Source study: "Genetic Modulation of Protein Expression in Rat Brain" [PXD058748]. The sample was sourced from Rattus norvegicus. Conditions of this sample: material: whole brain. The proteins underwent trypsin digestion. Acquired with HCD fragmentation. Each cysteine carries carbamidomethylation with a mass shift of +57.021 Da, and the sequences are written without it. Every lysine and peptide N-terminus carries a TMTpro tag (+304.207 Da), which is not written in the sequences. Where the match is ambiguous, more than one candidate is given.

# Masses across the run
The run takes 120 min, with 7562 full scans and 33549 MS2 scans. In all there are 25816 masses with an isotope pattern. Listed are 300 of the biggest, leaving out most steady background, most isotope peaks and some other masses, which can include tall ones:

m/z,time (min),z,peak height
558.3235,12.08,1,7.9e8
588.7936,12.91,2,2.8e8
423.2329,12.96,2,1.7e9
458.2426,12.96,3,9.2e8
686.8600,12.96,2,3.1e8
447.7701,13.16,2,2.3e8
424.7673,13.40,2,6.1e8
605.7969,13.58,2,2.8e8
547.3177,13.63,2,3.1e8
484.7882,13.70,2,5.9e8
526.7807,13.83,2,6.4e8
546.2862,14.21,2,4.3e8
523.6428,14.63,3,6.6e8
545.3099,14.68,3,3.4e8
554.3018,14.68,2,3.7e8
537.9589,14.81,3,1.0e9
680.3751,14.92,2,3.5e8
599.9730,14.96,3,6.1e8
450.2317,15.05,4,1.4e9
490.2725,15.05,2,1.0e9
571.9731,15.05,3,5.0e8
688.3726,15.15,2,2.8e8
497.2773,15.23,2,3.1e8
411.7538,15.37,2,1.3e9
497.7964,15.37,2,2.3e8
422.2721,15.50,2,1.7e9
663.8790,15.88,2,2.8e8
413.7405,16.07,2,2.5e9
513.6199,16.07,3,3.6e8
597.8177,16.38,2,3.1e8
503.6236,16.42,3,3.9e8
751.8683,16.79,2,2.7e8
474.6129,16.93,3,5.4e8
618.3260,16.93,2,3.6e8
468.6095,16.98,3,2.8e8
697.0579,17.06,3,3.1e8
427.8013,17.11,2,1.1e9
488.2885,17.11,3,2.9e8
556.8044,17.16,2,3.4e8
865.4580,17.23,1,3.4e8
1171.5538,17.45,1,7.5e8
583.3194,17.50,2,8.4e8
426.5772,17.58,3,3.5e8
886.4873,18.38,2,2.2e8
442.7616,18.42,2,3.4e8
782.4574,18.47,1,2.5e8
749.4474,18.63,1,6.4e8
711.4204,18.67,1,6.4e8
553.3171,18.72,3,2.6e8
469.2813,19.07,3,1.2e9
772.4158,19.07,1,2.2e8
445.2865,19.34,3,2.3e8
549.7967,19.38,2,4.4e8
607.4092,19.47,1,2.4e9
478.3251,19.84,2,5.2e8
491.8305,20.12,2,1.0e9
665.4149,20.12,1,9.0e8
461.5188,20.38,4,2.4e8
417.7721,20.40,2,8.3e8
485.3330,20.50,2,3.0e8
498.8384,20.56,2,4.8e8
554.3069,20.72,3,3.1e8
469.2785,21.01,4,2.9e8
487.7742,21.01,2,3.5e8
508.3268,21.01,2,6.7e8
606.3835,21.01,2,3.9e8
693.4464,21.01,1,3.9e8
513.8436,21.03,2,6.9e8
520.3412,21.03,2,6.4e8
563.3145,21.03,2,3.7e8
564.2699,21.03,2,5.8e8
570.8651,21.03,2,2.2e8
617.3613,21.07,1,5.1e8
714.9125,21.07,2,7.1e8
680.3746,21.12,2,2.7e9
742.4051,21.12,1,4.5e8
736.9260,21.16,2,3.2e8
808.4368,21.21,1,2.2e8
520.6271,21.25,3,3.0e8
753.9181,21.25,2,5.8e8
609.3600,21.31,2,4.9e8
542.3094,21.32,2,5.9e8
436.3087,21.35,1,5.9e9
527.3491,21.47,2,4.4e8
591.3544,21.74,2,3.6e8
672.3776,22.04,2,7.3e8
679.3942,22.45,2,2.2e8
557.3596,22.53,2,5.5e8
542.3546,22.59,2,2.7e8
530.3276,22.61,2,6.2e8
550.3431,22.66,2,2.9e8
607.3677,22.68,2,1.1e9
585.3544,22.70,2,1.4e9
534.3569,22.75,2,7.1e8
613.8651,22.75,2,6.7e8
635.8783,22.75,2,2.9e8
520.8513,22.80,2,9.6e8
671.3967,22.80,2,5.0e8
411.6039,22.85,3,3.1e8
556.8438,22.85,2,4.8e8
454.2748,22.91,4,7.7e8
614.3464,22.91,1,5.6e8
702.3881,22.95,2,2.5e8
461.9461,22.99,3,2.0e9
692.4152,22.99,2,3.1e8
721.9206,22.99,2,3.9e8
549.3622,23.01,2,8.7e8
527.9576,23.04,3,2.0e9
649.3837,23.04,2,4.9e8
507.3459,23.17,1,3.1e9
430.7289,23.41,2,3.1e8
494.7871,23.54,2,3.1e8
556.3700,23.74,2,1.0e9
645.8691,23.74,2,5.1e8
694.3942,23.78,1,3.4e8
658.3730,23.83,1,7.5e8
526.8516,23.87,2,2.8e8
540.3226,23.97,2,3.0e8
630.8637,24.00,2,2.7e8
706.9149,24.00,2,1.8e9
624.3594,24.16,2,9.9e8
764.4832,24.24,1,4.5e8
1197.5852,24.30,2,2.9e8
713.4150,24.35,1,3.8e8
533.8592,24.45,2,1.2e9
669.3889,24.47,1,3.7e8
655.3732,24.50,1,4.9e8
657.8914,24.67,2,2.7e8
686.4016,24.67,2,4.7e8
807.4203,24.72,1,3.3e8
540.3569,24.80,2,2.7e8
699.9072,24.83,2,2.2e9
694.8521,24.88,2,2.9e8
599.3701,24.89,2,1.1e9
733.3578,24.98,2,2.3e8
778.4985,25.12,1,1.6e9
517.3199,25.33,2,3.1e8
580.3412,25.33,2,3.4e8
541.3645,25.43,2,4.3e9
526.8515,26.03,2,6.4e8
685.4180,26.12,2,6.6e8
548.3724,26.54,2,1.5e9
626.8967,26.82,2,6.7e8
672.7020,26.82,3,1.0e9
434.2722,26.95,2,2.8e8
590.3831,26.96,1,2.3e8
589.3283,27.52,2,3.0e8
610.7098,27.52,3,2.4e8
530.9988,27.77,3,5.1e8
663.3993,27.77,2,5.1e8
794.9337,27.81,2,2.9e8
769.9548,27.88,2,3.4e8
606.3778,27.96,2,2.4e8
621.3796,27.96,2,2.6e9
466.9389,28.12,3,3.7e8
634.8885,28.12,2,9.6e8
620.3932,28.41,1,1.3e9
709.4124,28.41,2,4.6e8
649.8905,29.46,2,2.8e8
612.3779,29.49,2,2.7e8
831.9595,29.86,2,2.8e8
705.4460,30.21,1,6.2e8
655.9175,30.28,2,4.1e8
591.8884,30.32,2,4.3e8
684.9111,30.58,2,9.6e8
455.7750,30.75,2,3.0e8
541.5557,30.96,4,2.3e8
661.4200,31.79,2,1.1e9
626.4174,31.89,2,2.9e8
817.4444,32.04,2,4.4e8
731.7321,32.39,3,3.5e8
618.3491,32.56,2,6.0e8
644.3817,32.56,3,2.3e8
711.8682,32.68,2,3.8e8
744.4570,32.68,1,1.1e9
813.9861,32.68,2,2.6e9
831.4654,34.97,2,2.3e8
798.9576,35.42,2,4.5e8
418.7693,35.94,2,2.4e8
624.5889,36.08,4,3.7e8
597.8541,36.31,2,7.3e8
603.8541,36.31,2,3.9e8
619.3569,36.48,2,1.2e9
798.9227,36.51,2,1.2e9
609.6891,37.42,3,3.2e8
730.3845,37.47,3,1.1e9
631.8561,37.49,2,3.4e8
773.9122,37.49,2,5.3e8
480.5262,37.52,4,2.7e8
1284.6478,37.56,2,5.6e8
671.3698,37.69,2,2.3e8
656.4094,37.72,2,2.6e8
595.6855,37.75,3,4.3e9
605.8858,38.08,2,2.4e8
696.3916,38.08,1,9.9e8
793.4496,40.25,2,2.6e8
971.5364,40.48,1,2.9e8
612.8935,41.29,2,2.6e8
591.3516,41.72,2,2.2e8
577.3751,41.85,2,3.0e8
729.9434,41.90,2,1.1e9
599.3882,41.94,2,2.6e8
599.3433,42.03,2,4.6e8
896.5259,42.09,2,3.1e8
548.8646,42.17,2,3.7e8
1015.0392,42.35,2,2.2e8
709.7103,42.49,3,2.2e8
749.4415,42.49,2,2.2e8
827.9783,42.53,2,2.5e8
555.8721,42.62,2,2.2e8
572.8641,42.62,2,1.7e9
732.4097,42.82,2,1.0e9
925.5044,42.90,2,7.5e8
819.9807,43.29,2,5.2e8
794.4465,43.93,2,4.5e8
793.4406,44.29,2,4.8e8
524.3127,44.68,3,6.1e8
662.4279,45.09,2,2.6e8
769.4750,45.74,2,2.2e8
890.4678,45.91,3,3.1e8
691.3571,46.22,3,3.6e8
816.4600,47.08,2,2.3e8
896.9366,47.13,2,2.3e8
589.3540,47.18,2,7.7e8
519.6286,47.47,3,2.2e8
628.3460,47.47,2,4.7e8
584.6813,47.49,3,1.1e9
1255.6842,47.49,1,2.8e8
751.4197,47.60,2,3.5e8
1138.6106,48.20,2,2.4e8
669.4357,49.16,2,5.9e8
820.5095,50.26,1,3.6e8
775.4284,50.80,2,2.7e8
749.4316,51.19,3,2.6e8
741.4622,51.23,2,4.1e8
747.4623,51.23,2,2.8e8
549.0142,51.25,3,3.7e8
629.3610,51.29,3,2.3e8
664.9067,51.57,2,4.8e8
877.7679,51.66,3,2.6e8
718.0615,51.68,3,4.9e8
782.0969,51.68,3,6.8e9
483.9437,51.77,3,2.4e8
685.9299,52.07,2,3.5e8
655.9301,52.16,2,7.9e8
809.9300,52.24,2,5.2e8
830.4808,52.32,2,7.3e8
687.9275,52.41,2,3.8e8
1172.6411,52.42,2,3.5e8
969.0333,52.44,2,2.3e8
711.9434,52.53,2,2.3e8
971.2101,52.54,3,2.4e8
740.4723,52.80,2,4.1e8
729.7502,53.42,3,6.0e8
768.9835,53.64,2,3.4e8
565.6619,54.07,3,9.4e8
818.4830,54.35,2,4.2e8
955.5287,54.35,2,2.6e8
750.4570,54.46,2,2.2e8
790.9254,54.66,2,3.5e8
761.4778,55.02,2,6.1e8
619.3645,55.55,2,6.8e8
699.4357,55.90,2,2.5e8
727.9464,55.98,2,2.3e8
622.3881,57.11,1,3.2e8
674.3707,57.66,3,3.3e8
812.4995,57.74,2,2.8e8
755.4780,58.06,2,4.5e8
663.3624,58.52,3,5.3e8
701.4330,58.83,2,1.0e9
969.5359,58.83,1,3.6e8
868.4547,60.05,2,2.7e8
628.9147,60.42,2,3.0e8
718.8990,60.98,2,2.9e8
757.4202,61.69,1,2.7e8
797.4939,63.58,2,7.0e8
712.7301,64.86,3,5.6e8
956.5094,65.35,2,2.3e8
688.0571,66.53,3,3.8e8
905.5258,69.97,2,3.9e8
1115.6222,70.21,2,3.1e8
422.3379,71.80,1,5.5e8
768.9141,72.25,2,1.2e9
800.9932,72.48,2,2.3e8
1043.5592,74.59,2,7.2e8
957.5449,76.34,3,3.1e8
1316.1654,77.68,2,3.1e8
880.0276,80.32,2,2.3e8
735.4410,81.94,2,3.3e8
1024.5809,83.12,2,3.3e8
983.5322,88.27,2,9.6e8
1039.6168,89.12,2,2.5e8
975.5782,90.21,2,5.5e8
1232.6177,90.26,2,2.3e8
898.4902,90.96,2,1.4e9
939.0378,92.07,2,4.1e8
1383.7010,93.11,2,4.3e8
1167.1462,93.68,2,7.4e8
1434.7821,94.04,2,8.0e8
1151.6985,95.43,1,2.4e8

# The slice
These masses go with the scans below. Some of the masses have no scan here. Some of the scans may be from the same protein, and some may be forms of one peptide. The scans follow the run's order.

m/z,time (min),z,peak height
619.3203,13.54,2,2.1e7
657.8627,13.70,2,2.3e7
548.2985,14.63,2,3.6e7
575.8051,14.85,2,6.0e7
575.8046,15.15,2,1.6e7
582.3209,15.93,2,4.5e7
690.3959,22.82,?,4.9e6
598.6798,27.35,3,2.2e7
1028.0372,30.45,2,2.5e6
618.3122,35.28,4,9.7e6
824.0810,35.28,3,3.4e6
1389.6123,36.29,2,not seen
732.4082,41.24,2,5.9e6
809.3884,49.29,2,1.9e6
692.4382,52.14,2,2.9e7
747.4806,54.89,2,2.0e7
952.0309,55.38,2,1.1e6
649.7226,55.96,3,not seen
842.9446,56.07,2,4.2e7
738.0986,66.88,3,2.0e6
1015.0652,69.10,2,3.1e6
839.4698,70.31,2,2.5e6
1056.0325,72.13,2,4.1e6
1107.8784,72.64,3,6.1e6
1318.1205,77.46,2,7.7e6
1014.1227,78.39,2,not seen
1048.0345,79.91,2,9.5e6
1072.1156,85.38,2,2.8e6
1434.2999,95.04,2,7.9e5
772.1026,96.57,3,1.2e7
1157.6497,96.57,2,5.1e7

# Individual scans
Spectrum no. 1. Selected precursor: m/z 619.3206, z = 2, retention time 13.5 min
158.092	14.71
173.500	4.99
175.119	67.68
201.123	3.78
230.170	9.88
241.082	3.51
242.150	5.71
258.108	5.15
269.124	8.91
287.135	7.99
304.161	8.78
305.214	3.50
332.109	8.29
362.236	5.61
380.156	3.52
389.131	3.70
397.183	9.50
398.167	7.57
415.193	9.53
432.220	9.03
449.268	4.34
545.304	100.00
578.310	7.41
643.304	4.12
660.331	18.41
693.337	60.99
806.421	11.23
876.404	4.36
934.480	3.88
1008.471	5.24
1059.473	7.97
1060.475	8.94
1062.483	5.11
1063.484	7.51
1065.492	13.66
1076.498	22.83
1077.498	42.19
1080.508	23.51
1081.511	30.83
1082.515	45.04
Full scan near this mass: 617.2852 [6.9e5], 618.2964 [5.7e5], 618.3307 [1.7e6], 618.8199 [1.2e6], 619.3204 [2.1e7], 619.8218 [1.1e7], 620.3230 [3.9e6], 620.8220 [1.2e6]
Fragment ions:
ion	m/z
y1-NH3	158.09
y1	175.12
internal IQ	242.15
internal QE	258.11
y2-NH3	287.14
y2	304.16
intact tag	305.21
internal SED	332.11
b1	362.24
y3-NH3	415.19
y3	432.22
b2	449.27
y4	545.30
b3	578.31
y5-NH3	643.30
y5	660.33
b4	693.34
b5	806.42
y7	876.40
b6	934.48
Top hit: GSEDIQER [99%]
From: TBC1 domain family member 9B (Tbc1d9b, F1LRL4)

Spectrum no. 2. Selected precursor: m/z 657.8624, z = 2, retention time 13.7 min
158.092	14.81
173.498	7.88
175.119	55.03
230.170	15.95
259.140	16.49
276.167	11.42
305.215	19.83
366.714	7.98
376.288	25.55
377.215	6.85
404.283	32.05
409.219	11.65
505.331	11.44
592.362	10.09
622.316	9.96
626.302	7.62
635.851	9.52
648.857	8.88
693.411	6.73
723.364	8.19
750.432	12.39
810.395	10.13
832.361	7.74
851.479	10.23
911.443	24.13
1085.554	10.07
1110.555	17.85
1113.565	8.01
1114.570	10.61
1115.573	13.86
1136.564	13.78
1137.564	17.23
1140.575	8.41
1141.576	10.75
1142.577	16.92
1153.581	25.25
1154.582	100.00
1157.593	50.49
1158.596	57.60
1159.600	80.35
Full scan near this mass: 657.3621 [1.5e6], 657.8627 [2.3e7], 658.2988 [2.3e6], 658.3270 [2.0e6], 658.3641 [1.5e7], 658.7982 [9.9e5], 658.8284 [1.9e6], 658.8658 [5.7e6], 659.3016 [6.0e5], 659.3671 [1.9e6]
Fragment ions:
ion	m/z
y1-NH3	158.09
y1	175.12
y2-NH3	259.14
y2	276.17
intact tag	305.22
a1	376.29
y3	377.22
b1	404.28
b2	505.33
b3	592.36
y6	622.32
prec-H2O++	648.86
b4	693.41
y7	723.36
b5	750.43
y8	810.40
b6	851.48
y9	911.44
Top hit: VTSTGTSTTR [99%]
From: Fibrinogen alpha chain (Fga, P06399)

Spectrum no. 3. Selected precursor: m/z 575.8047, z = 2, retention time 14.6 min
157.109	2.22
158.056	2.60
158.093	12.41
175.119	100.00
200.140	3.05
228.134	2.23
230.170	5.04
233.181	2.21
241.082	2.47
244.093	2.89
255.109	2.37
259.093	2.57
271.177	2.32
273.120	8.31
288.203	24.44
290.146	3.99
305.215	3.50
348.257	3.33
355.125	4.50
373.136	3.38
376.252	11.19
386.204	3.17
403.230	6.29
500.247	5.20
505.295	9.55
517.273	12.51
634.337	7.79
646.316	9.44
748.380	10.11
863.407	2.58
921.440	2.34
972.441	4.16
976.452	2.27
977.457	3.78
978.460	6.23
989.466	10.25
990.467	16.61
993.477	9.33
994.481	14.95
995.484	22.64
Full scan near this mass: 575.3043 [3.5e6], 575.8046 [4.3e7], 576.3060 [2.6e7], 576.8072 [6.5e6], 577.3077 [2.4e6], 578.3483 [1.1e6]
Fragment ions:
ion	m/z
y1-H2O	157.11
y1-NH3	158.09
y1	175.12
internal QD	244.09
y2-NH3	271.18
y2	288.20
intact tag	305.22
a1	348.26
internal EQD-H2O	355.13
internal EQD	373.14
b1	376.25
y3-NH3	386.20
y3	403.23
y4-H2O	500.25
b2	505.30
y5	646.32
b4	748.38
b5	863.41
Top hit: AEQDDLR [98%]
From: A-kinase anchoring protein 9 (Akap9, A0A0G2K548)

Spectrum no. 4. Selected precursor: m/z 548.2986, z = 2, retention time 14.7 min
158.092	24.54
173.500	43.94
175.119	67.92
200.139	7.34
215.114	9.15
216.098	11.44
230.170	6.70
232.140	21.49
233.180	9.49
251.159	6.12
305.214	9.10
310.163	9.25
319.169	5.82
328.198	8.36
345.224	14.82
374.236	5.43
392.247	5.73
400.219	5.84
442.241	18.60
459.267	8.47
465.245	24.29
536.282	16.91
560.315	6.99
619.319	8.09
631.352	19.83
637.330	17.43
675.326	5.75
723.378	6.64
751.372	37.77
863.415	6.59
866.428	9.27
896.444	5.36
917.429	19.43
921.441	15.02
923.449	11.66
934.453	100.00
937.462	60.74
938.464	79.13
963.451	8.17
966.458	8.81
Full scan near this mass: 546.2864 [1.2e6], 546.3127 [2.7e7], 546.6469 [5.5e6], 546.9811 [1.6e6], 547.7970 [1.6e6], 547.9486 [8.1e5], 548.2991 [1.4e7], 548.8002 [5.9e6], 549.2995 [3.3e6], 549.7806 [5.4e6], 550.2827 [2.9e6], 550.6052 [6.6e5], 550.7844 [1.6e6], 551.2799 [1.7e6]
Fragment ions:
ion	m/z
y1-NH3	158.09
y1	175.12
y2-NH3	215.11
y2	232.14
intact tag	305.21
y3-NH3	328.20
y3	345.22
internal ATNI	400.22
y4-NH3	442.24
y4	459.27
b1	465.25
b2	536.28
y5	560.32
b3-H2O	619.32
y6	631.35
b3	637.33
a4	723.38
b4	751.37
Top hit: CATNIGR [99%]
From: AP-3 complex subunit beta (Ap3b2, A0ABK0LE23)

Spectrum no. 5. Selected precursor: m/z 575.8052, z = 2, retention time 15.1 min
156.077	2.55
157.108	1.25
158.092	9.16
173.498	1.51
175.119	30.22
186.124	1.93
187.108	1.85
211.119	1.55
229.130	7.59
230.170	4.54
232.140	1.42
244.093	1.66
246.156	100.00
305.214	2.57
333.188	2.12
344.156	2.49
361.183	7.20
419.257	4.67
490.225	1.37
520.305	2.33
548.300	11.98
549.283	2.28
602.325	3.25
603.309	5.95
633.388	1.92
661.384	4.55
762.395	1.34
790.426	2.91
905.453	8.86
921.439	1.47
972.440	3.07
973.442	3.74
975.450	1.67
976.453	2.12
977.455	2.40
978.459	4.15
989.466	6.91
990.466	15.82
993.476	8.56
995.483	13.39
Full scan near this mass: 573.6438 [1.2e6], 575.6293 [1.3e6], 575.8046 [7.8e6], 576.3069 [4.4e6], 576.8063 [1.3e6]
Fragment ions:
ion	m/z
y1-H2O	157.11
y1-NH3	158.09
y1	175.12
y2-NH3	229.13
y2	246.16
intact tag	305.21
y3-NH3	344.16
y3	361.18
b1	419.26
y4	490.23
a2	520.31
b2	548.30
y5	603.31
a3	633.39
b3	661.38
b4	790.43
b5	905.45
Top hit: NEIEDAR [99%]
From: NAD-capped RNA hydrolase NUDT12 (Nudt12, A6JR91)

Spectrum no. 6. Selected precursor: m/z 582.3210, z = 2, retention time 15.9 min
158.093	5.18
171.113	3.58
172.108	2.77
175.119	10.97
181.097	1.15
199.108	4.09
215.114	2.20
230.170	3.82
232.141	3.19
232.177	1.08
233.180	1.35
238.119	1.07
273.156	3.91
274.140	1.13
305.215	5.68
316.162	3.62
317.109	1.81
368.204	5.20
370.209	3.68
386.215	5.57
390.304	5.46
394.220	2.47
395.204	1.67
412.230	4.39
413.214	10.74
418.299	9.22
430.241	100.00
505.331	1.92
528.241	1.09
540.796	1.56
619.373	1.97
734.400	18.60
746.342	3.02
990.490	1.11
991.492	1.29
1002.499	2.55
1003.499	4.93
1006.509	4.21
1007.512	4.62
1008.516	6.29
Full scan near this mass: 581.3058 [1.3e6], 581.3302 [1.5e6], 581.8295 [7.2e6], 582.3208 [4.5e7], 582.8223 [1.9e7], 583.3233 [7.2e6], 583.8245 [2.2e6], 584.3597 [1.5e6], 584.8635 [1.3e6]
Fragment ions:
ion	m/z
y1-NH3	158.09
internal PT-CO	171.11
y1	175.12
internal PT-H2O	181.10
internal PT	199.11
y2-NH3	215.11
y2	232.14
intact tag	305.22
y3-NH3	316.16
internal SGGD	317.11
a1	390.30
y4-H2O	412.23
y4-NH3	413.21
b1	418.30
y4	430.24
b2	505.33
y5-NH3	528.24
b4	619.37
b5	734.40
y8	746.34
Top hit: ISGGDPTGR [99%]
From: Cadherin-2 (Cdh2, Q9Z1Y3)

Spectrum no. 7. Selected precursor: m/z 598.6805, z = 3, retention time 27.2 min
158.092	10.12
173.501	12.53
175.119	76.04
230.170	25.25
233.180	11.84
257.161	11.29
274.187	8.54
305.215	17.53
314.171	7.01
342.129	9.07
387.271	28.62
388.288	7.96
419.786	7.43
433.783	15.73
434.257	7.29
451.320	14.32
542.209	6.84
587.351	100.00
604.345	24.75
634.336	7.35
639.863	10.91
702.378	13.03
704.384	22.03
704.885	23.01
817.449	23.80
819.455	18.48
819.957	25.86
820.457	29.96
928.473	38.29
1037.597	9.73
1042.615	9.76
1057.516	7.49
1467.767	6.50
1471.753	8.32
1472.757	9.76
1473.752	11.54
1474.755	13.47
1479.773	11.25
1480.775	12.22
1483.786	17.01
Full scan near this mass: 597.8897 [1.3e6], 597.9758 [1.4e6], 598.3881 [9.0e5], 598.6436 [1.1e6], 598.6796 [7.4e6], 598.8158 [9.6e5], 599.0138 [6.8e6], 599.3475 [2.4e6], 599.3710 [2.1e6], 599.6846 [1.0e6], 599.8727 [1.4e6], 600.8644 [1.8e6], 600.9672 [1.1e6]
Fragment ions:
ion	m/z
y1-NH3	158.09
y1	175.12
y2-NH3	257.16
y2	274.19
intact tag	305.22
internal AEL	314.17
internal PED	342.13
y3	387.27
b2++	433.78
internal PEDAE	542.21
y5	587.35
b5++	604.35
b6++	639.86
y6	702.38
b7++	704.38
b7++ M+1	704.89
y8	928.47
y9	1057.52
Top hit: KEPEDAELVR [99%]
From: A-kinase anchor protein 7 isoforms delta and gamma (Akap7, Q6JP77)

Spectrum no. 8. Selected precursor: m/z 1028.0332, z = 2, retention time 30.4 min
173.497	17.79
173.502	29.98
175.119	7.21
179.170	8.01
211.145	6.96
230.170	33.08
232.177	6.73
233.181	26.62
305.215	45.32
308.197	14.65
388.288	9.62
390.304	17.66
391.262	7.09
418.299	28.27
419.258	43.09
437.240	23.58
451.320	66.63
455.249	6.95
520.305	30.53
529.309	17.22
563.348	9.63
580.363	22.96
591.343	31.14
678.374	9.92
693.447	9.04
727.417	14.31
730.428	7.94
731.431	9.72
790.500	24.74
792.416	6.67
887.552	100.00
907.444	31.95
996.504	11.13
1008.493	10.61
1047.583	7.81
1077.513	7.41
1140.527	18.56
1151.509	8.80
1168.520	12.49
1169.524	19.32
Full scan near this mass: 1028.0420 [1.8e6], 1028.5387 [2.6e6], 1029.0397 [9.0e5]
Fragment ions:
ion	m/z
internal PL	211.15
intact tag	305.22
internal PPL	308.20
a1	391.26
b1	419.26
internal PPLE	437.24
y1	451.32
b2	520.31
a3	563.35
y2	580.36
b3	591.34
b4	678.37
y3	693.45
y4	790.50
b5	792.42
y5	887.55
b6	907.44
b7	1008.49
y6	1047.58
a8	1140.53
b8	1168.52
Top hit: NTASNDTCPPLEK [99%]
From: Junctophilin (Jph1, A6JF93)

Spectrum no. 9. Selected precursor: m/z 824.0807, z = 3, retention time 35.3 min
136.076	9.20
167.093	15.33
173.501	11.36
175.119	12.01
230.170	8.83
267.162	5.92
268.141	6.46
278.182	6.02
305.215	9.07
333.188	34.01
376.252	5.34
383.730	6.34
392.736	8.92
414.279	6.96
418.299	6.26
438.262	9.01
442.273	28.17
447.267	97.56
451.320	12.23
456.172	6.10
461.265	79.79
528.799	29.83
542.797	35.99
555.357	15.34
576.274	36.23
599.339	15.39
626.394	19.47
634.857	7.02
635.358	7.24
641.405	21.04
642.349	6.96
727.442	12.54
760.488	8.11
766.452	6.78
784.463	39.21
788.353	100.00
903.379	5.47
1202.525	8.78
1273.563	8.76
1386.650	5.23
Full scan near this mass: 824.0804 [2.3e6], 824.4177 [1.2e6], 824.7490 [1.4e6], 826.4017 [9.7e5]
Fragment ions:
ion	m/z
imm(Y)	136.08
y1	175.12
b2++	278.18
intact tag	305.22
y3	333.19
b5-H2O++	383.73
b5++	392.74
a1	414.28
b1	442.27
internal DPDQ	456.17
b6++	461.27
b7++	542.80
b2	555.36
y5	576.27
b8++	599.34
b3	626.39
b9++	634.86
b9++ M+1	635.36
b4	727.44
b5-H2O	766.45
b5	784.46
y7	788.35
y8	903.38
y11	1202.53
y12	1273.56
y13	1386.65
Top hit: HLATGHYLAAEVDPDQDASR [99%]
From: a variant or close relative of Inositol 1,4,5-trisphosphate-gated calcium channel ITPR1 (Itpr1, P29994)

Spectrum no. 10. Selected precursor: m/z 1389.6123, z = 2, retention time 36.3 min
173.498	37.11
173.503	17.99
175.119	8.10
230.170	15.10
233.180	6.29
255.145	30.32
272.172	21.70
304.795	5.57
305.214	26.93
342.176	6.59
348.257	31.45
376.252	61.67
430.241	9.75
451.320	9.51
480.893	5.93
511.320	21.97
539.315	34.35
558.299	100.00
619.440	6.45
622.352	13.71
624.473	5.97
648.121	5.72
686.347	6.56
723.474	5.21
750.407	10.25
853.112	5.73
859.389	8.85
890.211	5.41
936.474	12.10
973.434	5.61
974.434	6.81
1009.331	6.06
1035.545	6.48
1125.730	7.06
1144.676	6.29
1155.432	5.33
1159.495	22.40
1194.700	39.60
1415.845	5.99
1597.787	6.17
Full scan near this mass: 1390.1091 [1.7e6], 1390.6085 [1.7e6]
Fragment ions:
ion	m/z
y1	175.12
y2-NH3	255.15
y2	272.17
intact tag	305.21
y3-NH3	342.18
a1	348.26
b1	376.25
y4	430.24
a2	511.32
b2	539.32
y6	558.30
b3-CH4SO	622.35
b3	686.35
b4-CH4SO	750.41
y9	859.39
b6-CH4SO	936.47
y10	973.43
y10 M+1	974.43
b7-CH4SO	1035.55
y12	1159.50
Top hit: AYM(+15.99)QGEVEFEDGENGEDGAASPR [90%]
From: Inositol 1,4,5-trisphosphate-gated calcium channel ITPR1 (Itpr1, P29994)

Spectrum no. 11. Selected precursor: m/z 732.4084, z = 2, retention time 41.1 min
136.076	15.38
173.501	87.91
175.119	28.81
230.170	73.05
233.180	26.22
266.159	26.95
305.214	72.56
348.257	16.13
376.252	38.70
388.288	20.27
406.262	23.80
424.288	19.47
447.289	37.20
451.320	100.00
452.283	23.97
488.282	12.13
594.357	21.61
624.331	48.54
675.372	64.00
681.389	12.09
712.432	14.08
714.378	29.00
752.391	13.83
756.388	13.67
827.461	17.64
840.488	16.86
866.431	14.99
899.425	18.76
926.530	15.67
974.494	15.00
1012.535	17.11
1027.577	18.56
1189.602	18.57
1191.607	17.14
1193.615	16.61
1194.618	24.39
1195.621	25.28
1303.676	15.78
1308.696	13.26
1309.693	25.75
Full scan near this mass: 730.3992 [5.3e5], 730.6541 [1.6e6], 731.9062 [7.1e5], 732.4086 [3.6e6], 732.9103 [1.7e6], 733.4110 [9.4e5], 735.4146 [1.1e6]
Fragment ions:
ion	m/z
intact tag	305.21
a1	424.29
y1	451.32
b1	452.28
b3	624.33
y4	712.43
b4	752.39
y5	840.49
b6	866.43
y7	1012.54
Top hit: FGDQGGFK [99%]
From: Nuclear pore complex protein Nup153 (Nup153, P49791)

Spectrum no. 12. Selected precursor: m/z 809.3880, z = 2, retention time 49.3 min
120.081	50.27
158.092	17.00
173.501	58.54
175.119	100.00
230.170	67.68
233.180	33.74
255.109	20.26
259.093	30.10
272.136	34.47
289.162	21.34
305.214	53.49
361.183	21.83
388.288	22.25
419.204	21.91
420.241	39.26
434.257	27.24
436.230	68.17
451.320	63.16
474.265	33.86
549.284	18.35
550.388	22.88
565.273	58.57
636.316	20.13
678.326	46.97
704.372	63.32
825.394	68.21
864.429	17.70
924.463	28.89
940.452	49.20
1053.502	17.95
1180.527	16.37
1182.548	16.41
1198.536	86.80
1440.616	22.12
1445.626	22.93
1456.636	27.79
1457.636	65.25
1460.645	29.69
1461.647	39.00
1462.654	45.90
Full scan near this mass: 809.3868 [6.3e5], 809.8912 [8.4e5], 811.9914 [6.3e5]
Fragment ions:
ion	m/z
imm(F)	120.08
y1-NH3	158.09
y1	175.12
internal EE	259.09
y2-NH3	272.14
y2	289.16
intact tag	305.21
y3-NH3	419.20
b1	420.24
y3	436.23
b2	549.28
y4	565.27
b3	678.33
b4	825.39
b5	924.46
y7	940.45
b6	1053.50
y9-H2O	1180.53
b7	1182.55
y9	1198.54
Top hit: DEEFVEEFNR [99%]
From: E3 ubiquitin-protein ligase XIAP (Xiap, Q9R0I6)

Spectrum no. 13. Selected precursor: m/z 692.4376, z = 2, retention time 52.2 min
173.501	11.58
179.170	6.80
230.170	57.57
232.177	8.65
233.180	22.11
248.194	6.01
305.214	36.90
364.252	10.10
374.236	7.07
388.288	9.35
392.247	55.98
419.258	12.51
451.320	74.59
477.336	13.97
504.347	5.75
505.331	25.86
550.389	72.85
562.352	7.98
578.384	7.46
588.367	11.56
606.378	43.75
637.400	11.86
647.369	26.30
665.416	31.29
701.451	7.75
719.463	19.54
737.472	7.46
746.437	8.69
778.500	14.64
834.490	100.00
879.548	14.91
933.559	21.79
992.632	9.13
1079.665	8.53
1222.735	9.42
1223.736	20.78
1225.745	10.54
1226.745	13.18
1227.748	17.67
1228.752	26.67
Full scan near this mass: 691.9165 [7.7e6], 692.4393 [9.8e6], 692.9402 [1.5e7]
Fragment ions:
ion	m/z
intact tag	305.21
a1	364.25
b1	392.25
y1	451.32
a2	477.34
b2	505.33
y2	550.39
a3	578.38
b3-H2O	588.37
b3	606.38
y3	665.42
b4-H2O	701.45
b4	719.46
y4	778.50
b5	834.49
y5	879.55
b6	933.56
y6	992.63
Top hit: SLTLDVK [99%]
From: Vascular cell adhesion protein 1 (Vcam1, P29534)

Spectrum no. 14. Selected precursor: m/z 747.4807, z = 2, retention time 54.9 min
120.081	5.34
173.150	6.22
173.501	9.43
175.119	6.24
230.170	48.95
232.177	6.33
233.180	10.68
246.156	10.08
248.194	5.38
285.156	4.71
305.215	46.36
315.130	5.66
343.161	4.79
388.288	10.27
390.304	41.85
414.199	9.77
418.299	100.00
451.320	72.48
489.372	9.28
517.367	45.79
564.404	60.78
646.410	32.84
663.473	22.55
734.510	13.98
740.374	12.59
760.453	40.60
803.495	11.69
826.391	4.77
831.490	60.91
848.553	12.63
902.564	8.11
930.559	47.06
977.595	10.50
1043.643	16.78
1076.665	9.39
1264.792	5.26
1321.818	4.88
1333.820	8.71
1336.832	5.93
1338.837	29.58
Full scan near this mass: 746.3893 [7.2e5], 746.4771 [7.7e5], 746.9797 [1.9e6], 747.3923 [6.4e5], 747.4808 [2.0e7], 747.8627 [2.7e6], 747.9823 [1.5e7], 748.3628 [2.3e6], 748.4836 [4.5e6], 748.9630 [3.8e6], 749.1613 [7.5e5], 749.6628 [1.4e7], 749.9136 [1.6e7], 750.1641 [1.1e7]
Fragment ions:
ion	m/z
internal NAV	285.16
intact tag	305.22
internal ENA	315.13
internal VEN	343.16
a1	390.30
internal VENA	414.20
b1	418.30
y1	451.32
a2	489.37
b2	517.37
y2	564.40
b3	646.41
y3	663.47
y4	734.51
b4	760.45
a5	803.50
b5	831.49
y5	848.55
a6	902.56
b6	930.56
y6	977.60
b7	1043.64
y7	1076.67
Top hit: LVENAVLK [99%]
From: A-kinase anchor protein 7 isoforms delta and gamma (Akap7, Q6JP77)

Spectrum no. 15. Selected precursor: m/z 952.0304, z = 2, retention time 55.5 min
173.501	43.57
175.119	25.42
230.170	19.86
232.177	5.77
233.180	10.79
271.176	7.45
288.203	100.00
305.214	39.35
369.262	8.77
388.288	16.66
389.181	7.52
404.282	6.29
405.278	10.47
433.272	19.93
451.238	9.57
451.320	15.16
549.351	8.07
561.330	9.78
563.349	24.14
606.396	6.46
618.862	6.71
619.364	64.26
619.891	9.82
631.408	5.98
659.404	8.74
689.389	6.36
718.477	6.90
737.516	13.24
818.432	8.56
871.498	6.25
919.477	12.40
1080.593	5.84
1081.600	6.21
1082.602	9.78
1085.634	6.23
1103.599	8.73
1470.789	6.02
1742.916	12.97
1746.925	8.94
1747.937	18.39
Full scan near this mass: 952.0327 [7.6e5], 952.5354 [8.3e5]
Fragment ions:
ion	m/z
y1	175.12
y2-NH3	271.18
y2	288.20
intact tag	305.21
a1	405.28
b1	433.27
b2	561.33
b3	689.39
b4	818.43
y8	871.50
b5	919.48
y10	1085.63
b7	1103.60
y13	1470.79
Top hit: QQQETLALQVGDLR [99%]
From: TATA element modulatory factor 1 (Tmf1, A0A0G2JZ48)

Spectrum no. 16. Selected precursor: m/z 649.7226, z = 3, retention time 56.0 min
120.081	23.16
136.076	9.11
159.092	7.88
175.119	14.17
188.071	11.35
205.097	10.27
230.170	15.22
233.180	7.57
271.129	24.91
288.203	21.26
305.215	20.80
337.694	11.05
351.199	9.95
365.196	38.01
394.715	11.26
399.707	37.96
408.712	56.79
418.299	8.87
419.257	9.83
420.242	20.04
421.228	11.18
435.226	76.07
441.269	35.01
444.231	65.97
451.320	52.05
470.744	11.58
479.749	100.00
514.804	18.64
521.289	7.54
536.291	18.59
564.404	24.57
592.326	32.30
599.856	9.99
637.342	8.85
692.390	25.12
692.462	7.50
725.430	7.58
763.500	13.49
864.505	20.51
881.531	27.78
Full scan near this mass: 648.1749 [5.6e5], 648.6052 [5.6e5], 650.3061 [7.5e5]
Fragment ions:
ion	m/z
intact tag	305.22
b4++	365.20
b5-H2O++	399.71
b5++	408.71
b1	420.24
b6-H2O++	435.23
b6++	444.23
y1	451.32
b7-H2O++	470.74
b7++	479.75
b2	521.29
b8++	536.29
y2	564.40
b3	592.33
y3	692.46
y4	763.50
Top hit: DTAHSAALLAQLK [99%]
From: Kelch repeat and BTB domain containing 7 (Kbtbd7, A0A8I6AT07)

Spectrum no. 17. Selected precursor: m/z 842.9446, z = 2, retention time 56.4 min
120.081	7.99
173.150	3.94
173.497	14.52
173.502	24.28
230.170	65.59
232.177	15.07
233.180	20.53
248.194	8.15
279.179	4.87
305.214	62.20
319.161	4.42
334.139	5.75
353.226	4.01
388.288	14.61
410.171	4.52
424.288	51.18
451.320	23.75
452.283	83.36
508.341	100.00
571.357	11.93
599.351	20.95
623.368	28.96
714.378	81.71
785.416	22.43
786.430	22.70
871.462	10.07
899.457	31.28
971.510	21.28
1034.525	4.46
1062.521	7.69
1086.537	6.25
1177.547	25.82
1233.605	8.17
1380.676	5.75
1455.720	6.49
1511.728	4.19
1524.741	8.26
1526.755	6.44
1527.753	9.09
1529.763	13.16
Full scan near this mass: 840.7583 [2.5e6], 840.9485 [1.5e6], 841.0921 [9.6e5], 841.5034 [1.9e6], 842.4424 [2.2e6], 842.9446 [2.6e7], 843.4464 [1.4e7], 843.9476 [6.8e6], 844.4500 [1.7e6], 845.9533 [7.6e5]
Fragment ions:
ion	m/z
imm(F)	120.08
intact tag	305.21
internal FDA	334.14
a1	424.29
y1	451.32
b1	452.28
y2	508.34
a2	571.36
b2	599.35
y3	623.37
b3	714.38
b4	785.42
y4	786.43
a5	871.46
b5	899.46
y6	971.51
a6	1034.53
b6	1062.52
y7	1086.54
b7	1177.55
y8	1233.61
Top hit: FFDANYDGK [99%]
From: Microtubule-associated protein RP/EB family member 3 (Mapre3, Q5XIT1) (or a close relative)

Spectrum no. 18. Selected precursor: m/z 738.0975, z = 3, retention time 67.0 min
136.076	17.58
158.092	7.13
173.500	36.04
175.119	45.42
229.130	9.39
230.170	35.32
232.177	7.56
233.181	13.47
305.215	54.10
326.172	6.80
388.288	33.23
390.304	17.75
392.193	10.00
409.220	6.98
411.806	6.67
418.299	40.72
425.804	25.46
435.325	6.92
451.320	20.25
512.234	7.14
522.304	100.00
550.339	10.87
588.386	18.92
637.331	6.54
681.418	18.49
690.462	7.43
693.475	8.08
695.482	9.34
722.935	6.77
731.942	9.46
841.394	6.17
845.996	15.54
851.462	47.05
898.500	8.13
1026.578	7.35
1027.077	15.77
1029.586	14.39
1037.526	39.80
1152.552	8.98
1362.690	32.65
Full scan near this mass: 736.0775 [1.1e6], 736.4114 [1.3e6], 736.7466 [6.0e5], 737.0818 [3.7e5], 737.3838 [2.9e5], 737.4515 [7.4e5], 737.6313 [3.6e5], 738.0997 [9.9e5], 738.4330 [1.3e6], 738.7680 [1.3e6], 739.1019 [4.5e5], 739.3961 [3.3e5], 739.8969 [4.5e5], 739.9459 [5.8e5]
Fragment ions:
ion	m/z
imm(Y)	136.08
y1-NH3	158.09
y1	175.12
y2-NH3	229.13
intact tag	305.22
internal PID	326.17
a1	390.30
y3-NH3	392.19
y3	409.22
b1	418.30
b2++	425.80
internal PIDAD	512.23
y4	522.30
b5++	588.39
y5	637.33
b7++	681.42
b8-H2O++	722.94
b8++	731.94
b10++	846.00
y7	851.46
y9	1037.53
y10	1152.55
y12	1362.69
Top hit: LKPIDADTIDIYAR [99%]
From: Gamma-aminobutyric acid receptor subunit delta (Gabrd, P18506)

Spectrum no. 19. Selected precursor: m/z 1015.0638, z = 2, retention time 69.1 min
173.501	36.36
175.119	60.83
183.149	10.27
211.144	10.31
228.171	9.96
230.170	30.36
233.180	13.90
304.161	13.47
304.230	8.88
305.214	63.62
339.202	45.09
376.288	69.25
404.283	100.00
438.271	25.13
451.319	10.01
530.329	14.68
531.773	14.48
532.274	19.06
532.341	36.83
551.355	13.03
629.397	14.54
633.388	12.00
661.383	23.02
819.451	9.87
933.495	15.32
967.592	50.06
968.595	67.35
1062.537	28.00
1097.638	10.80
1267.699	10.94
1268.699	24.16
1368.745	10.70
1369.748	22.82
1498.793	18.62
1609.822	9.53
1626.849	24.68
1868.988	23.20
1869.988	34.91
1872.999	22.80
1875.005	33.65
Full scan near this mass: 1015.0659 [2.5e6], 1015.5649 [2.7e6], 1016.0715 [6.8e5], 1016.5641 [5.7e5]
Fragment ions:
ion	m/z
y1	175.12
internal PL-CO	183.15
internal PL	211.14
y2	304.16
intact tag	305.21
internal PLQ	339.20
a1	376.29
b1	404.28
internal PLQV	438.27
y4	530.33
b2	532.34
internal PLQVL	551.36
y5	629.40
a3	633.39
b3	661.38
b5	819.45
b6	933.50
y8	967.59
b7	1062.54
y11	1267.70
y12	1368.75
Top hit: VQETGNEPLQVLIER [99%]
From: A-kinase anchoring protein 9 (Akap9, A0A0G2K548)

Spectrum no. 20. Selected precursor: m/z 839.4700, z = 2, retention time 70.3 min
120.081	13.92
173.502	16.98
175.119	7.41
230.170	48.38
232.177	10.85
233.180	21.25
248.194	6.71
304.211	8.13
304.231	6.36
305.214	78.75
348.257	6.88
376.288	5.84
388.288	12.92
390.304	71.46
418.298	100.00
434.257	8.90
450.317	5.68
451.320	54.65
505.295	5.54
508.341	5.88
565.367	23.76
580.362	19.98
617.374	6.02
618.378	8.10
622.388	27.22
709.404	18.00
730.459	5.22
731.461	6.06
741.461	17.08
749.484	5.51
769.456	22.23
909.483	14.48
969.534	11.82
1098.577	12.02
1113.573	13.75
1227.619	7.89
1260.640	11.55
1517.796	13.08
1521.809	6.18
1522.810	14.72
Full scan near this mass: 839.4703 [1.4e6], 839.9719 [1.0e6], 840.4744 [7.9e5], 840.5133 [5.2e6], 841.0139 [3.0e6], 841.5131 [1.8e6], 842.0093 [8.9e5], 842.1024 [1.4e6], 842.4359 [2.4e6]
Fragment ions:
ion	m/z
imm(F)	120.08
intact tag	305.21
a1	390.30
b1	418.30
y1	451.32
b2	565.37
y2	580.36
b3	622.39
y3	709.40
a4	741.46
b4	769.46
y5	909.48
b6	969.53
b7	1098.58
y7	1113.57
b8	1227.62
y8	1260.64
Top hit: IFGFAEEEK [99%]
From: Macrophage mannose receptor 1 (Mrc1, D3ZD31)

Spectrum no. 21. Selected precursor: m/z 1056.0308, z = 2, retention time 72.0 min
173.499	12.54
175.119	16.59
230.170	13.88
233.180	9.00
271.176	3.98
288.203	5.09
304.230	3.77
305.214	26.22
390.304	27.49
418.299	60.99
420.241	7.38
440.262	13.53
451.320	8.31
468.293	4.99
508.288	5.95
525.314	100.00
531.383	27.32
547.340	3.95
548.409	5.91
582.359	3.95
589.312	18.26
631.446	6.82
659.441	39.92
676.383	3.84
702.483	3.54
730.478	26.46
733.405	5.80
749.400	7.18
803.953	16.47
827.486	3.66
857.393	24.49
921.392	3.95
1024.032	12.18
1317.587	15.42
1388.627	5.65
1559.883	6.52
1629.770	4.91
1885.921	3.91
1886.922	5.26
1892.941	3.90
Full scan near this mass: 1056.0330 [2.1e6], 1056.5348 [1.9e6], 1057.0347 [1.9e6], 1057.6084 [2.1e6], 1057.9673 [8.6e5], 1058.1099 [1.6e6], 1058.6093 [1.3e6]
Fragment ions:
ion	m/z
y1	175.12
y2-NH3	271.18
y2	288.20
intact tag	305.21
a1	390.30
b1	418.30
y4-CH4SO	468.29
y5-CH4SO	525.31
b2	531.38
y5	589.31
a3	631.45
b3	659.44
a4	702.48
b4	730.48
y8-CH4SO	857.39
y8	921.39
prec-CH4SO++	1024.03
y12-CH4SO	1317.59
y13-CH4SO	1388.63
y15-CH4SO	1629.77
Top hit: LLQAPFTDCGDGPM(+15.99)LR [99%]
From: Inositol 1,4,5-trisphosphate-gated calcium channel ITPR1 (Itpr1, P29994)

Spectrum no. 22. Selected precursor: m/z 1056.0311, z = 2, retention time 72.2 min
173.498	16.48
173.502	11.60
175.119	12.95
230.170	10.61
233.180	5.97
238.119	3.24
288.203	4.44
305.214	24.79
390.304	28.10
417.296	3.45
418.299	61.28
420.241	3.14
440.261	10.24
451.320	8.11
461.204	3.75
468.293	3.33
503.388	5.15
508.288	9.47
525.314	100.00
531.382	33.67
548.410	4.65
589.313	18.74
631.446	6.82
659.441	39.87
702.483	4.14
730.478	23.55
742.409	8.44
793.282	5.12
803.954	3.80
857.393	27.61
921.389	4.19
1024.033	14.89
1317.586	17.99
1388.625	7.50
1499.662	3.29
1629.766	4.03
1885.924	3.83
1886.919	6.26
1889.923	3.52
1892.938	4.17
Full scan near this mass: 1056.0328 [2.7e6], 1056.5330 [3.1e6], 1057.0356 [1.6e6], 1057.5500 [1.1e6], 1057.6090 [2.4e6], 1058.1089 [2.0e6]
Same precursor as scan 21 and at about the same time. Recurring here: that scan's b1, b2, b3, b4, y1, y2, y5 and y8.
Fragment ions:
ion	m/z
y1	175.12
y2	288.20
intact tag	305.21
a1	390.30
b1	418.30
y8++	461.20
y4-CH4SO	468.29
a2	503.39
y5-CH4SO	525.31
b2	531.38
y5	589.31
a3	631.45
b3	659.44
a4	702.48
b4	730.48
y8-CH4SO	857.39
y8	921.39
prec-CH4SO++	1024.03
y12-CH4SO	1317.59
y13-CH4SO	1388.63
y15-CH4SO	1629.77
Top hit: LLQAPFTDCGDGPM(+15.99)LR [99%]
From: Inositol 1,4,5-trisphosphate-gated calcium channel ITPR1 (Itpr1, P29994)

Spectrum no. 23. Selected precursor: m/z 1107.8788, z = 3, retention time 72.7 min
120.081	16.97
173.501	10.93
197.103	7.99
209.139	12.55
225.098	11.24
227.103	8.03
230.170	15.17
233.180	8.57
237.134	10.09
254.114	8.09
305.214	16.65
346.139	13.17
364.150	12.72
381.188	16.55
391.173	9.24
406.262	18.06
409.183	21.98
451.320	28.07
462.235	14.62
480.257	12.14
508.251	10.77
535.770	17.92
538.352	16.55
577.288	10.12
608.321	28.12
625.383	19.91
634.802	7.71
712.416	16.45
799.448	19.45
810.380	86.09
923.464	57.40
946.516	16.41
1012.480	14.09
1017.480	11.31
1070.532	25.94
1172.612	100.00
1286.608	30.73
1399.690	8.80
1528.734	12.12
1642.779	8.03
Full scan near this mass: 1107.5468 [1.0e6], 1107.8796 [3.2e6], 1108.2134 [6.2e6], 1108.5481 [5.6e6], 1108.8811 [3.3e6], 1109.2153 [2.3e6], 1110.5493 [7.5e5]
Fragment ions:
ion	m/z
imm(F)	120.08
internal SH-CO	197.10
internal HV-CO	209.14
internal SH	225.10
internal PE	227.10
internal HV	237.13
intact tag	305.21
internal FTD-H2O	346.14
internal FTD	364.15
b1	406.26
internal PSSH	409.18
y1	451.32
internal PSSHV	508.25
y2	538.35
b3	608.32
y3	625.38
y4	712.42
y5	799.45
b5	810.38
b6	923.46
y6	946.52
b7	1070.53
y8	1172.61
b9	1286.61
b10	1399.69
b11	1528.73
b12	1642.78
Top hit: TSDSDIFTDIENPSSHVPEFSSSSK [99%]
From: Fibrinogen alpha chain (Fga, P06399)

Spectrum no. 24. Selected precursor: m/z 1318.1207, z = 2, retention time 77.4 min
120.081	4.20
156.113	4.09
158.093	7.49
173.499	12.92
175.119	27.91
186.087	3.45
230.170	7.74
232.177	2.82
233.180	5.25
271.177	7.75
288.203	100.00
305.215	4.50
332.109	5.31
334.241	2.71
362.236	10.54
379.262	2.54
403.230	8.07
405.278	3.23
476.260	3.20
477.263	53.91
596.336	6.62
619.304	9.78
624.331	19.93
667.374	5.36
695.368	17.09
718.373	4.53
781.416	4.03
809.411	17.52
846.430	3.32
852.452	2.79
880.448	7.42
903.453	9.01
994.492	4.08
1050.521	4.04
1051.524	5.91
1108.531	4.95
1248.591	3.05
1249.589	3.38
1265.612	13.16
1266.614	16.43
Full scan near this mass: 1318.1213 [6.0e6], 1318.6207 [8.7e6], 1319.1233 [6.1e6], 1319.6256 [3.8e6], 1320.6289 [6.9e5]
Fragment ions:
ion	m/z
imm(F)	120.08
y1-NH3	158.09
y1	175.12
internal AN	186.09
y2-NH3	271.18
y2	288.20
intact tag	305.22
internal SED	332.11
a1	334.24
b1	362.24
y3	403.23
b2	477.26
a3	596.34
y5	619.30
b3	624.33
a4	667.37
b4	695.37
y6	718.37
a5	781.42
b5	809.41
y7	846.43
a6	852.45
b6	880.45
y8	903.45
b7	994.49
y9	1050.52
b8	1108.53
y11-NH3	1248.59
y11-NH3 M+1	1249.59
y11	1265.61
y11 M+1	1266.61
Top hit: GDFANANNFDNTFGQVSEDLR [99%]
From: Fibrinogen alpha chain (Fga, P06399)

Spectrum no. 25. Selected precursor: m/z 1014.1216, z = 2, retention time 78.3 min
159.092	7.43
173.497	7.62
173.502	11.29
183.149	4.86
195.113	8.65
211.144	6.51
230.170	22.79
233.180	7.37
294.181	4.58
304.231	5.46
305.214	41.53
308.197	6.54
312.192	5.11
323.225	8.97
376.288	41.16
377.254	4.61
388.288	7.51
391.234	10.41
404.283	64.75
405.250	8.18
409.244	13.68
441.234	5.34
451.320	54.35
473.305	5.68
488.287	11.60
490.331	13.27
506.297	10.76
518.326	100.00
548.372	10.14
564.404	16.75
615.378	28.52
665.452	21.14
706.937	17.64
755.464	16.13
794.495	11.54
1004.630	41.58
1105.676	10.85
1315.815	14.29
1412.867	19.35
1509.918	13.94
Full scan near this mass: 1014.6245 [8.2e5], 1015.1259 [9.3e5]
Fragment ions:
ion	m/z
internal PI-CO	183.15
internal PP	195.11
internal PI	211.14
internal PIT-H2O	294.18
intact tag	305.21
internal PPI	308.20
internal PIT	312.19
a1	376.29
b1	404.28
internal PPPI	405.25
internal PPIT	409.24
internal TPLE	441.23
y1	451.32
a2	490.33
internal PPPIT	506.30
b2	518.33
y2	564.40
b3	615.38
y3	665.45
y10++	706.94
y11++	755.46
y4	794.50
y6	1004.63
y7	1105.68
y9	1315.82
y10	1412.87
y11	1509.92
Top hit: VNPPPITPLETIK [99%]
From: Early growth response protein 3 (Egr3, P43301)

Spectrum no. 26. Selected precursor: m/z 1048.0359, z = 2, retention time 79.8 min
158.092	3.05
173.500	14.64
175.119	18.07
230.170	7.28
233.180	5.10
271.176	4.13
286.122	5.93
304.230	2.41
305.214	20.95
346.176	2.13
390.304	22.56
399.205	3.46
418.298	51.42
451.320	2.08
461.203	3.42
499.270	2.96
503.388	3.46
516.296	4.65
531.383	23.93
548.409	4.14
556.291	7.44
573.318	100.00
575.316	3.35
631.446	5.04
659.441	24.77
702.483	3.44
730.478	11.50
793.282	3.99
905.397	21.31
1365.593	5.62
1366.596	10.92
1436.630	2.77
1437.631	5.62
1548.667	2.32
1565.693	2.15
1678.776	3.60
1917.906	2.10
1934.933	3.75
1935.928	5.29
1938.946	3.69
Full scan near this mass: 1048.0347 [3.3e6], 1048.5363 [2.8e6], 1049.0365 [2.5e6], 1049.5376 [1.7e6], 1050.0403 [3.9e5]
Relative to scan 21, the neutral mass is about 15.99 Da lighter. Recurring here: scan 21's b1, b2, b3, b4 and y1. Shifted by that mass: that scan's y5 to 573.32, y8 to 905.40.
Fragment ions:
ion	m/z
y1-NH3	158.09
y1	175.12
y2-NH3	271.18
internal GPM	286.12
intact tag	305.21
internal PFT	346.18
a1	390.30
internal GPML	399.21
b1	418.30
internal PFTD	461.20
y4-NH3	499.27
a2	503.39
y4	516.30
b2	531.38
y5-NH3	556.29
y5	573.32
a3	631.45
b3	659.44
a4	702.48
b4	730.48
y8	905.40
y12	1365.59
y13	1436.63
Top hit: LLQAPFTDCGDGPMLR [99%]
From: Inositol 1,4,5-trisphosphate-gated calcium channel ITPR1 (Itpr1, P29994)

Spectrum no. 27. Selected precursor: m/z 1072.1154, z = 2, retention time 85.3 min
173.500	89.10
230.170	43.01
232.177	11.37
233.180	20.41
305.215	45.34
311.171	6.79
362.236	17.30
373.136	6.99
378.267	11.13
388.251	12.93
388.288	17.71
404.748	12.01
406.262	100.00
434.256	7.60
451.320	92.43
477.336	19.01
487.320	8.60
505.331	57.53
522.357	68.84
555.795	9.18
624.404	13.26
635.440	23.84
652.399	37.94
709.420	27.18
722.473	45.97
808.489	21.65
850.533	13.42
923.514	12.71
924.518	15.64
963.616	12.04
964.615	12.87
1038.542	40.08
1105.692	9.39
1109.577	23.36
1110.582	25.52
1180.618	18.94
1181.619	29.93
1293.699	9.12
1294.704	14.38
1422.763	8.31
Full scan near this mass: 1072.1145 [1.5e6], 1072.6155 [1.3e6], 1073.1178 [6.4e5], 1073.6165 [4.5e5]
Fragment ions:
ion	m/z
intact tag	305.22
internal DDAA	373.14
a1	378.27
b1	406.26
y1	451.32
a2	477.34
b2-H2O	487.32
b2	505.33
y2	522.36
a3	624.40
y3	635.44
b3	652.40
b4	709.42
y4	722.47
b5	808.49
y5	850.53
b6	923.51
y6	963.62
y6 M+1	964.62
b7	1038.54
y8	1105.69
b8	1109.58
b8 M+1	1110.58
b9	1180.62
b10	1293.70
b10 M+1	1294.70
Top hit: TVFGVDDAALQSLAK [99%]
From: Interferon-gamma-inducible GTPase Ifgga2 protein (LOC134483037, J7PDL5)

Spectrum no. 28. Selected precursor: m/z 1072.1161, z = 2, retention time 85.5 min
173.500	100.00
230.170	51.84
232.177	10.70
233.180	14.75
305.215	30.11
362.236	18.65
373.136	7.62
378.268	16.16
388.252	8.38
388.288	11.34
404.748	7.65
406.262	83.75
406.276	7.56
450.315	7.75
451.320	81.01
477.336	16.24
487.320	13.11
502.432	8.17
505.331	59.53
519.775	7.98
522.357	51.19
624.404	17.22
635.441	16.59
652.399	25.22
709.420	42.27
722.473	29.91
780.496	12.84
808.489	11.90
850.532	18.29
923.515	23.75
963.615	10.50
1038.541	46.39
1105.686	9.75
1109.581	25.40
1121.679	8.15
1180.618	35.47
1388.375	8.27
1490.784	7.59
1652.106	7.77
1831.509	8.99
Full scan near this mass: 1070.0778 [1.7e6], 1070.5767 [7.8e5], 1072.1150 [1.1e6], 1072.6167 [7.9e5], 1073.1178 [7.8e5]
Same precursor as scan 27 and at about the same time. The peaks in common include scan 27's b9, y1, y2, y3, y4, y5, y6 and y8.
Fragment ions:
ion	m/z
intact tag	305.22
internal DDAA	373.14
a1	378.27
b1	406.26
y1	451.32
a2	477.34
b2-H2O	487.32
b2	505.33
y2	522.36
a3	624.40
y3	635.44
b3	652.40
b4	709.42
y4	722.47
a5	780.50
b5	808.49
y5	850.53
b6	923.52
y6	963.62
b7	1038.54
y8	1105.69
b8	1109.58
b9	1180.62
b12-H2O	1490.78
Top hit: TVFGVDDAALQSLAK [99%]
From: Interferon-gamma-inducible GTPase Ifgga2 protein (LOC134483037, J7PDL5)

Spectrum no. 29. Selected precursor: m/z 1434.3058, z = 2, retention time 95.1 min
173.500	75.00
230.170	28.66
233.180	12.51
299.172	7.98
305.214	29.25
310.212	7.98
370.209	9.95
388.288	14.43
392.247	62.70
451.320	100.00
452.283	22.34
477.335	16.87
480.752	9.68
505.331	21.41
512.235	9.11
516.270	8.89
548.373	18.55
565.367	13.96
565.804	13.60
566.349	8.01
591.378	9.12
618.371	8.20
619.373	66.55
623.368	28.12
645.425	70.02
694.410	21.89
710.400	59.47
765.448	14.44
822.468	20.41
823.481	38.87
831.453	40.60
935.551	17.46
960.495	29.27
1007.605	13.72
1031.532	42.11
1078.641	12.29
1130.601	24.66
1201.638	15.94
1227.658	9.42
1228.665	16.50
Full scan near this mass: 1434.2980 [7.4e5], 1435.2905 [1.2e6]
Fragment ions:
ion	m/z
intact tag	305.21
internal VPI	310.21
y1	451.32
b1	452.28
y2	548.37
b2	565.37
y3	645.43
b3	694.41
b4	765.45
b5	822.47
b6	935.55
b8	1227.66
Top hit: FLEAGIYEVPIVITDSGNPPK [99%]
From: Cadherin-2 (Cdh2, Q9Z1Y3)
Looks chimeric with: SINPDEAVAYGAAVQAAILSGDK, charge 2, m/z 1434.78; its peaks: b2 505.33, y2 566.35, b3 619.37, y3 623.37, y4 710.40, y5 823.48, b5 831.45, b6 960.50, y7 1007.61, b7 1031.53, y8 1078.64, b8 1130.60, b9 1201.64

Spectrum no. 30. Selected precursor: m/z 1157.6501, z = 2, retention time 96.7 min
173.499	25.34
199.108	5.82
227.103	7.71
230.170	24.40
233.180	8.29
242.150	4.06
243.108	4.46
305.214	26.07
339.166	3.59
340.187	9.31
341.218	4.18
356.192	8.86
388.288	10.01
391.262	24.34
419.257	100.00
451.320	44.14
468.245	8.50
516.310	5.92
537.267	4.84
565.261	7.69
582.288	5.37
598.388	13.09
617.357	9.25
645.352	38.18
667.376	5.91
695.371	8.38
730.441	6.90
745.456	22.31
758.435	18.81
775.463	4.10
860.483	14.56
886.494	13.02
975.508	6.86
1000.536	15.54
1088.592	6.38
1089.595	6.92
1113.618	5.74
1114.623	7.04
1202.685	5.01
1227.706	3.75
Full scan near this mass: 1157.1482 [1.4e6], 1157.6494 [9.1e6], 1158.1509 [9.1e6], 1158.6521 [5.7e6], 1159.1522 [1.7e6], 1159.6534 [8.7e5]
Fragment ions:
ion	m/z
internal PE-CO	199.11
internal PE	227.10
internal LQ	242.15
internal QN	243.11
intact tag	305.21
internal PEL	340.19
internal NLL	341.22
internal LQN	356.19
a1	391.26
b1	419.26
y1	451.32
internal PELQ	468.25
b2	516.31
internal PELQN	582.29
y2	598.39
a3	617.36
b3	645.35
internal PELQNL	695.37
a4	730.44
y3	745.46
b4	758.44
y4	860.48
b5	886.49
y5	975.51
b6	1000.54
y6	1088.59
y6 M+1	1089.60
b7	1113.62
b7 M+1	1114.62
Top hit: NPELQNLLLDDFFK [99%]
From: 6-phosphogluconate dehydrogenase, decarboxylating (Pgd, P85968)

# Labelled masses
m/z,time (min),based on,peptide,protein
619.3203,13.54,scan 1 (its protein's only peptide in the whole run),GSEDIQER,Tbc1d9b (rests on one peptide)
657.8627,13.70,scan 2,VTSTGTSTTR,Fga
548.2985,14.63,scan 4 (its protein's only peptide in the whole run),CATNIGR,Ap3b2 (rests on one peptide)
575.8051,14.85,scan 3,AEQDDLR,Akap9
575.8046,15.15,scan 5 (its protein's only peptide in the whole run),NEIEDAR,Nudt12 (rests on one peptide)
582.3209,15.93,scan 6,ISGGDPTGR,Cdh2
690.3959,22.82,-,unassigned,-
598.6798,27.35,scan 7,KEPEDAELVR,Akap7
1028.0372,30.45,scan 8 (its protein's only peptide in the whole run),NTASNDTCPPLEK,Jph1 (rests on one peptide)
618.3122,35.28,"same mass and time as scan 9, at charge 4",HLATGHYLAAEVDPDQDASR,a variant or close relative of Itpr1
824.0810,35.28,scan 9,HLATGHYLAAEVDPDQDASR,a variant or close relative of Itpr1
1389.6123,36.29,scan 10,AYM(+15.99)QGEVEFEDGENGEDGAASPR,Itpr1
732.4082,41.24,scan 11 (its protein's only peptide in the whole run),FGDQGGFK,Nup153 (rests on one peptide)
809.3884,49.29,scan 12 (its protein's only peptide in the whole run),DEEFVEEFNR,Xiap (rests on one peptide)
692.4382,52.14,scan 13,SLTLDVK,Vcam1
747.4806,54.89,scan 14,LVENAVLK,Akap7
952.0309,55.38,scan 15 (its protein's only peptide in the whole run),QQQETLALQVGDLR,Tmf1 (rests on one peptide)
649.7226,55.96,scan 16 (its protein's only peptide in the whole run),DTAHSAALLAQLK,Kbtbd7 (rests on one peptide)
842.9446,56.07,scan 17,FFDANYDGK,Mapre3 (or a close relative)
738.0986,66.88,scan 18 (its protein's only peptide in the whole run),LKPIDADTIDIYAR,Gabrd (rests on one peptide)
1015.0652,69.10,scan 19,VQETGNEPLQVLIER,Akap9
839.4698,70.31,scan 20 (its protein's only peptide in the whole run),IFGFAEEEK,Mrc1 (rests on one peptide)
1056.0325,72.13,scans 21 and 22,LLQAPFTDCGDGPM(+15.99)LR,Itpr1
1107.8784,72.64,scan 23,TSDSDIFTDIENPSSHVPEFSSSSK,Fga
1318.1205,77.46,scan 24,GDFANANNFDNTFGQVSEDLR,Fga
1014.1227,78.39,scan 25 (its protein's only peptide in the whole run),VNPPPITPLETIK,Egr3 (rests on one peptide)
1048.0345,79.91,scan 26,LLQAPFTDCGDGPMLR,Itpr1
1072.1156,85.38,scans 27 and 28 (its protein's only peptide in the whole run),TVFGVDDAALQSLAK,Interferon-gamma-inducible GTPase Ifgga2 protein (J7PDL5) (rests on one peptide)
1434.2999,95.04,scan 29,FLEAGIYEVPIVITDSGNPPK,Cdh2
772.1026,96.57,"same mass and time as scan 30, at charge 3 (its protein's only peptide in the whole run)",NPELQNLLLDDFFK,Pgd (rests on one peptide)
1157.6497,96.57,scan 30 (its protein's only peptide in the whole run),NPELQNLLLDDFFK,Pgd (rests on one peptide)

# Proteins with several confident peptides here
- Scans 2, 23 and 24: 3 peptides of Fibrinogen alpha chain (Fga, P06399). These scans cover residues 116-136, 392-401 and 482-506 of its 782 residues.
- Scans 3 and 19: 2 peptides of A-kinase anchoring protein 9 (Akap9, A0A0G2K548). These scans cover residues 1070-1076 and 1140-1154 of its 3847 residues.
- Scans 6 and 29: 2 peptides of Cadherin-2 (Cdh2, Q9Z1Y3). These scans cover residues 422-430 and 670-690 of its 906 residues.
- Scans 7 and 14: 2 peptides of A-kinase anchor protein 7 isoforms delta and gamma (Akap7, Q6JP77). These scans cover residues 294-303 and 308-315 of its 353 residues.
- Scans 9, 10, 21, 22 and 26: 3 peptides of Inositol 1,4,5-trisphosphate-gated calcium channel ITPR1 (Itpr1, P29994) or of its close relatives.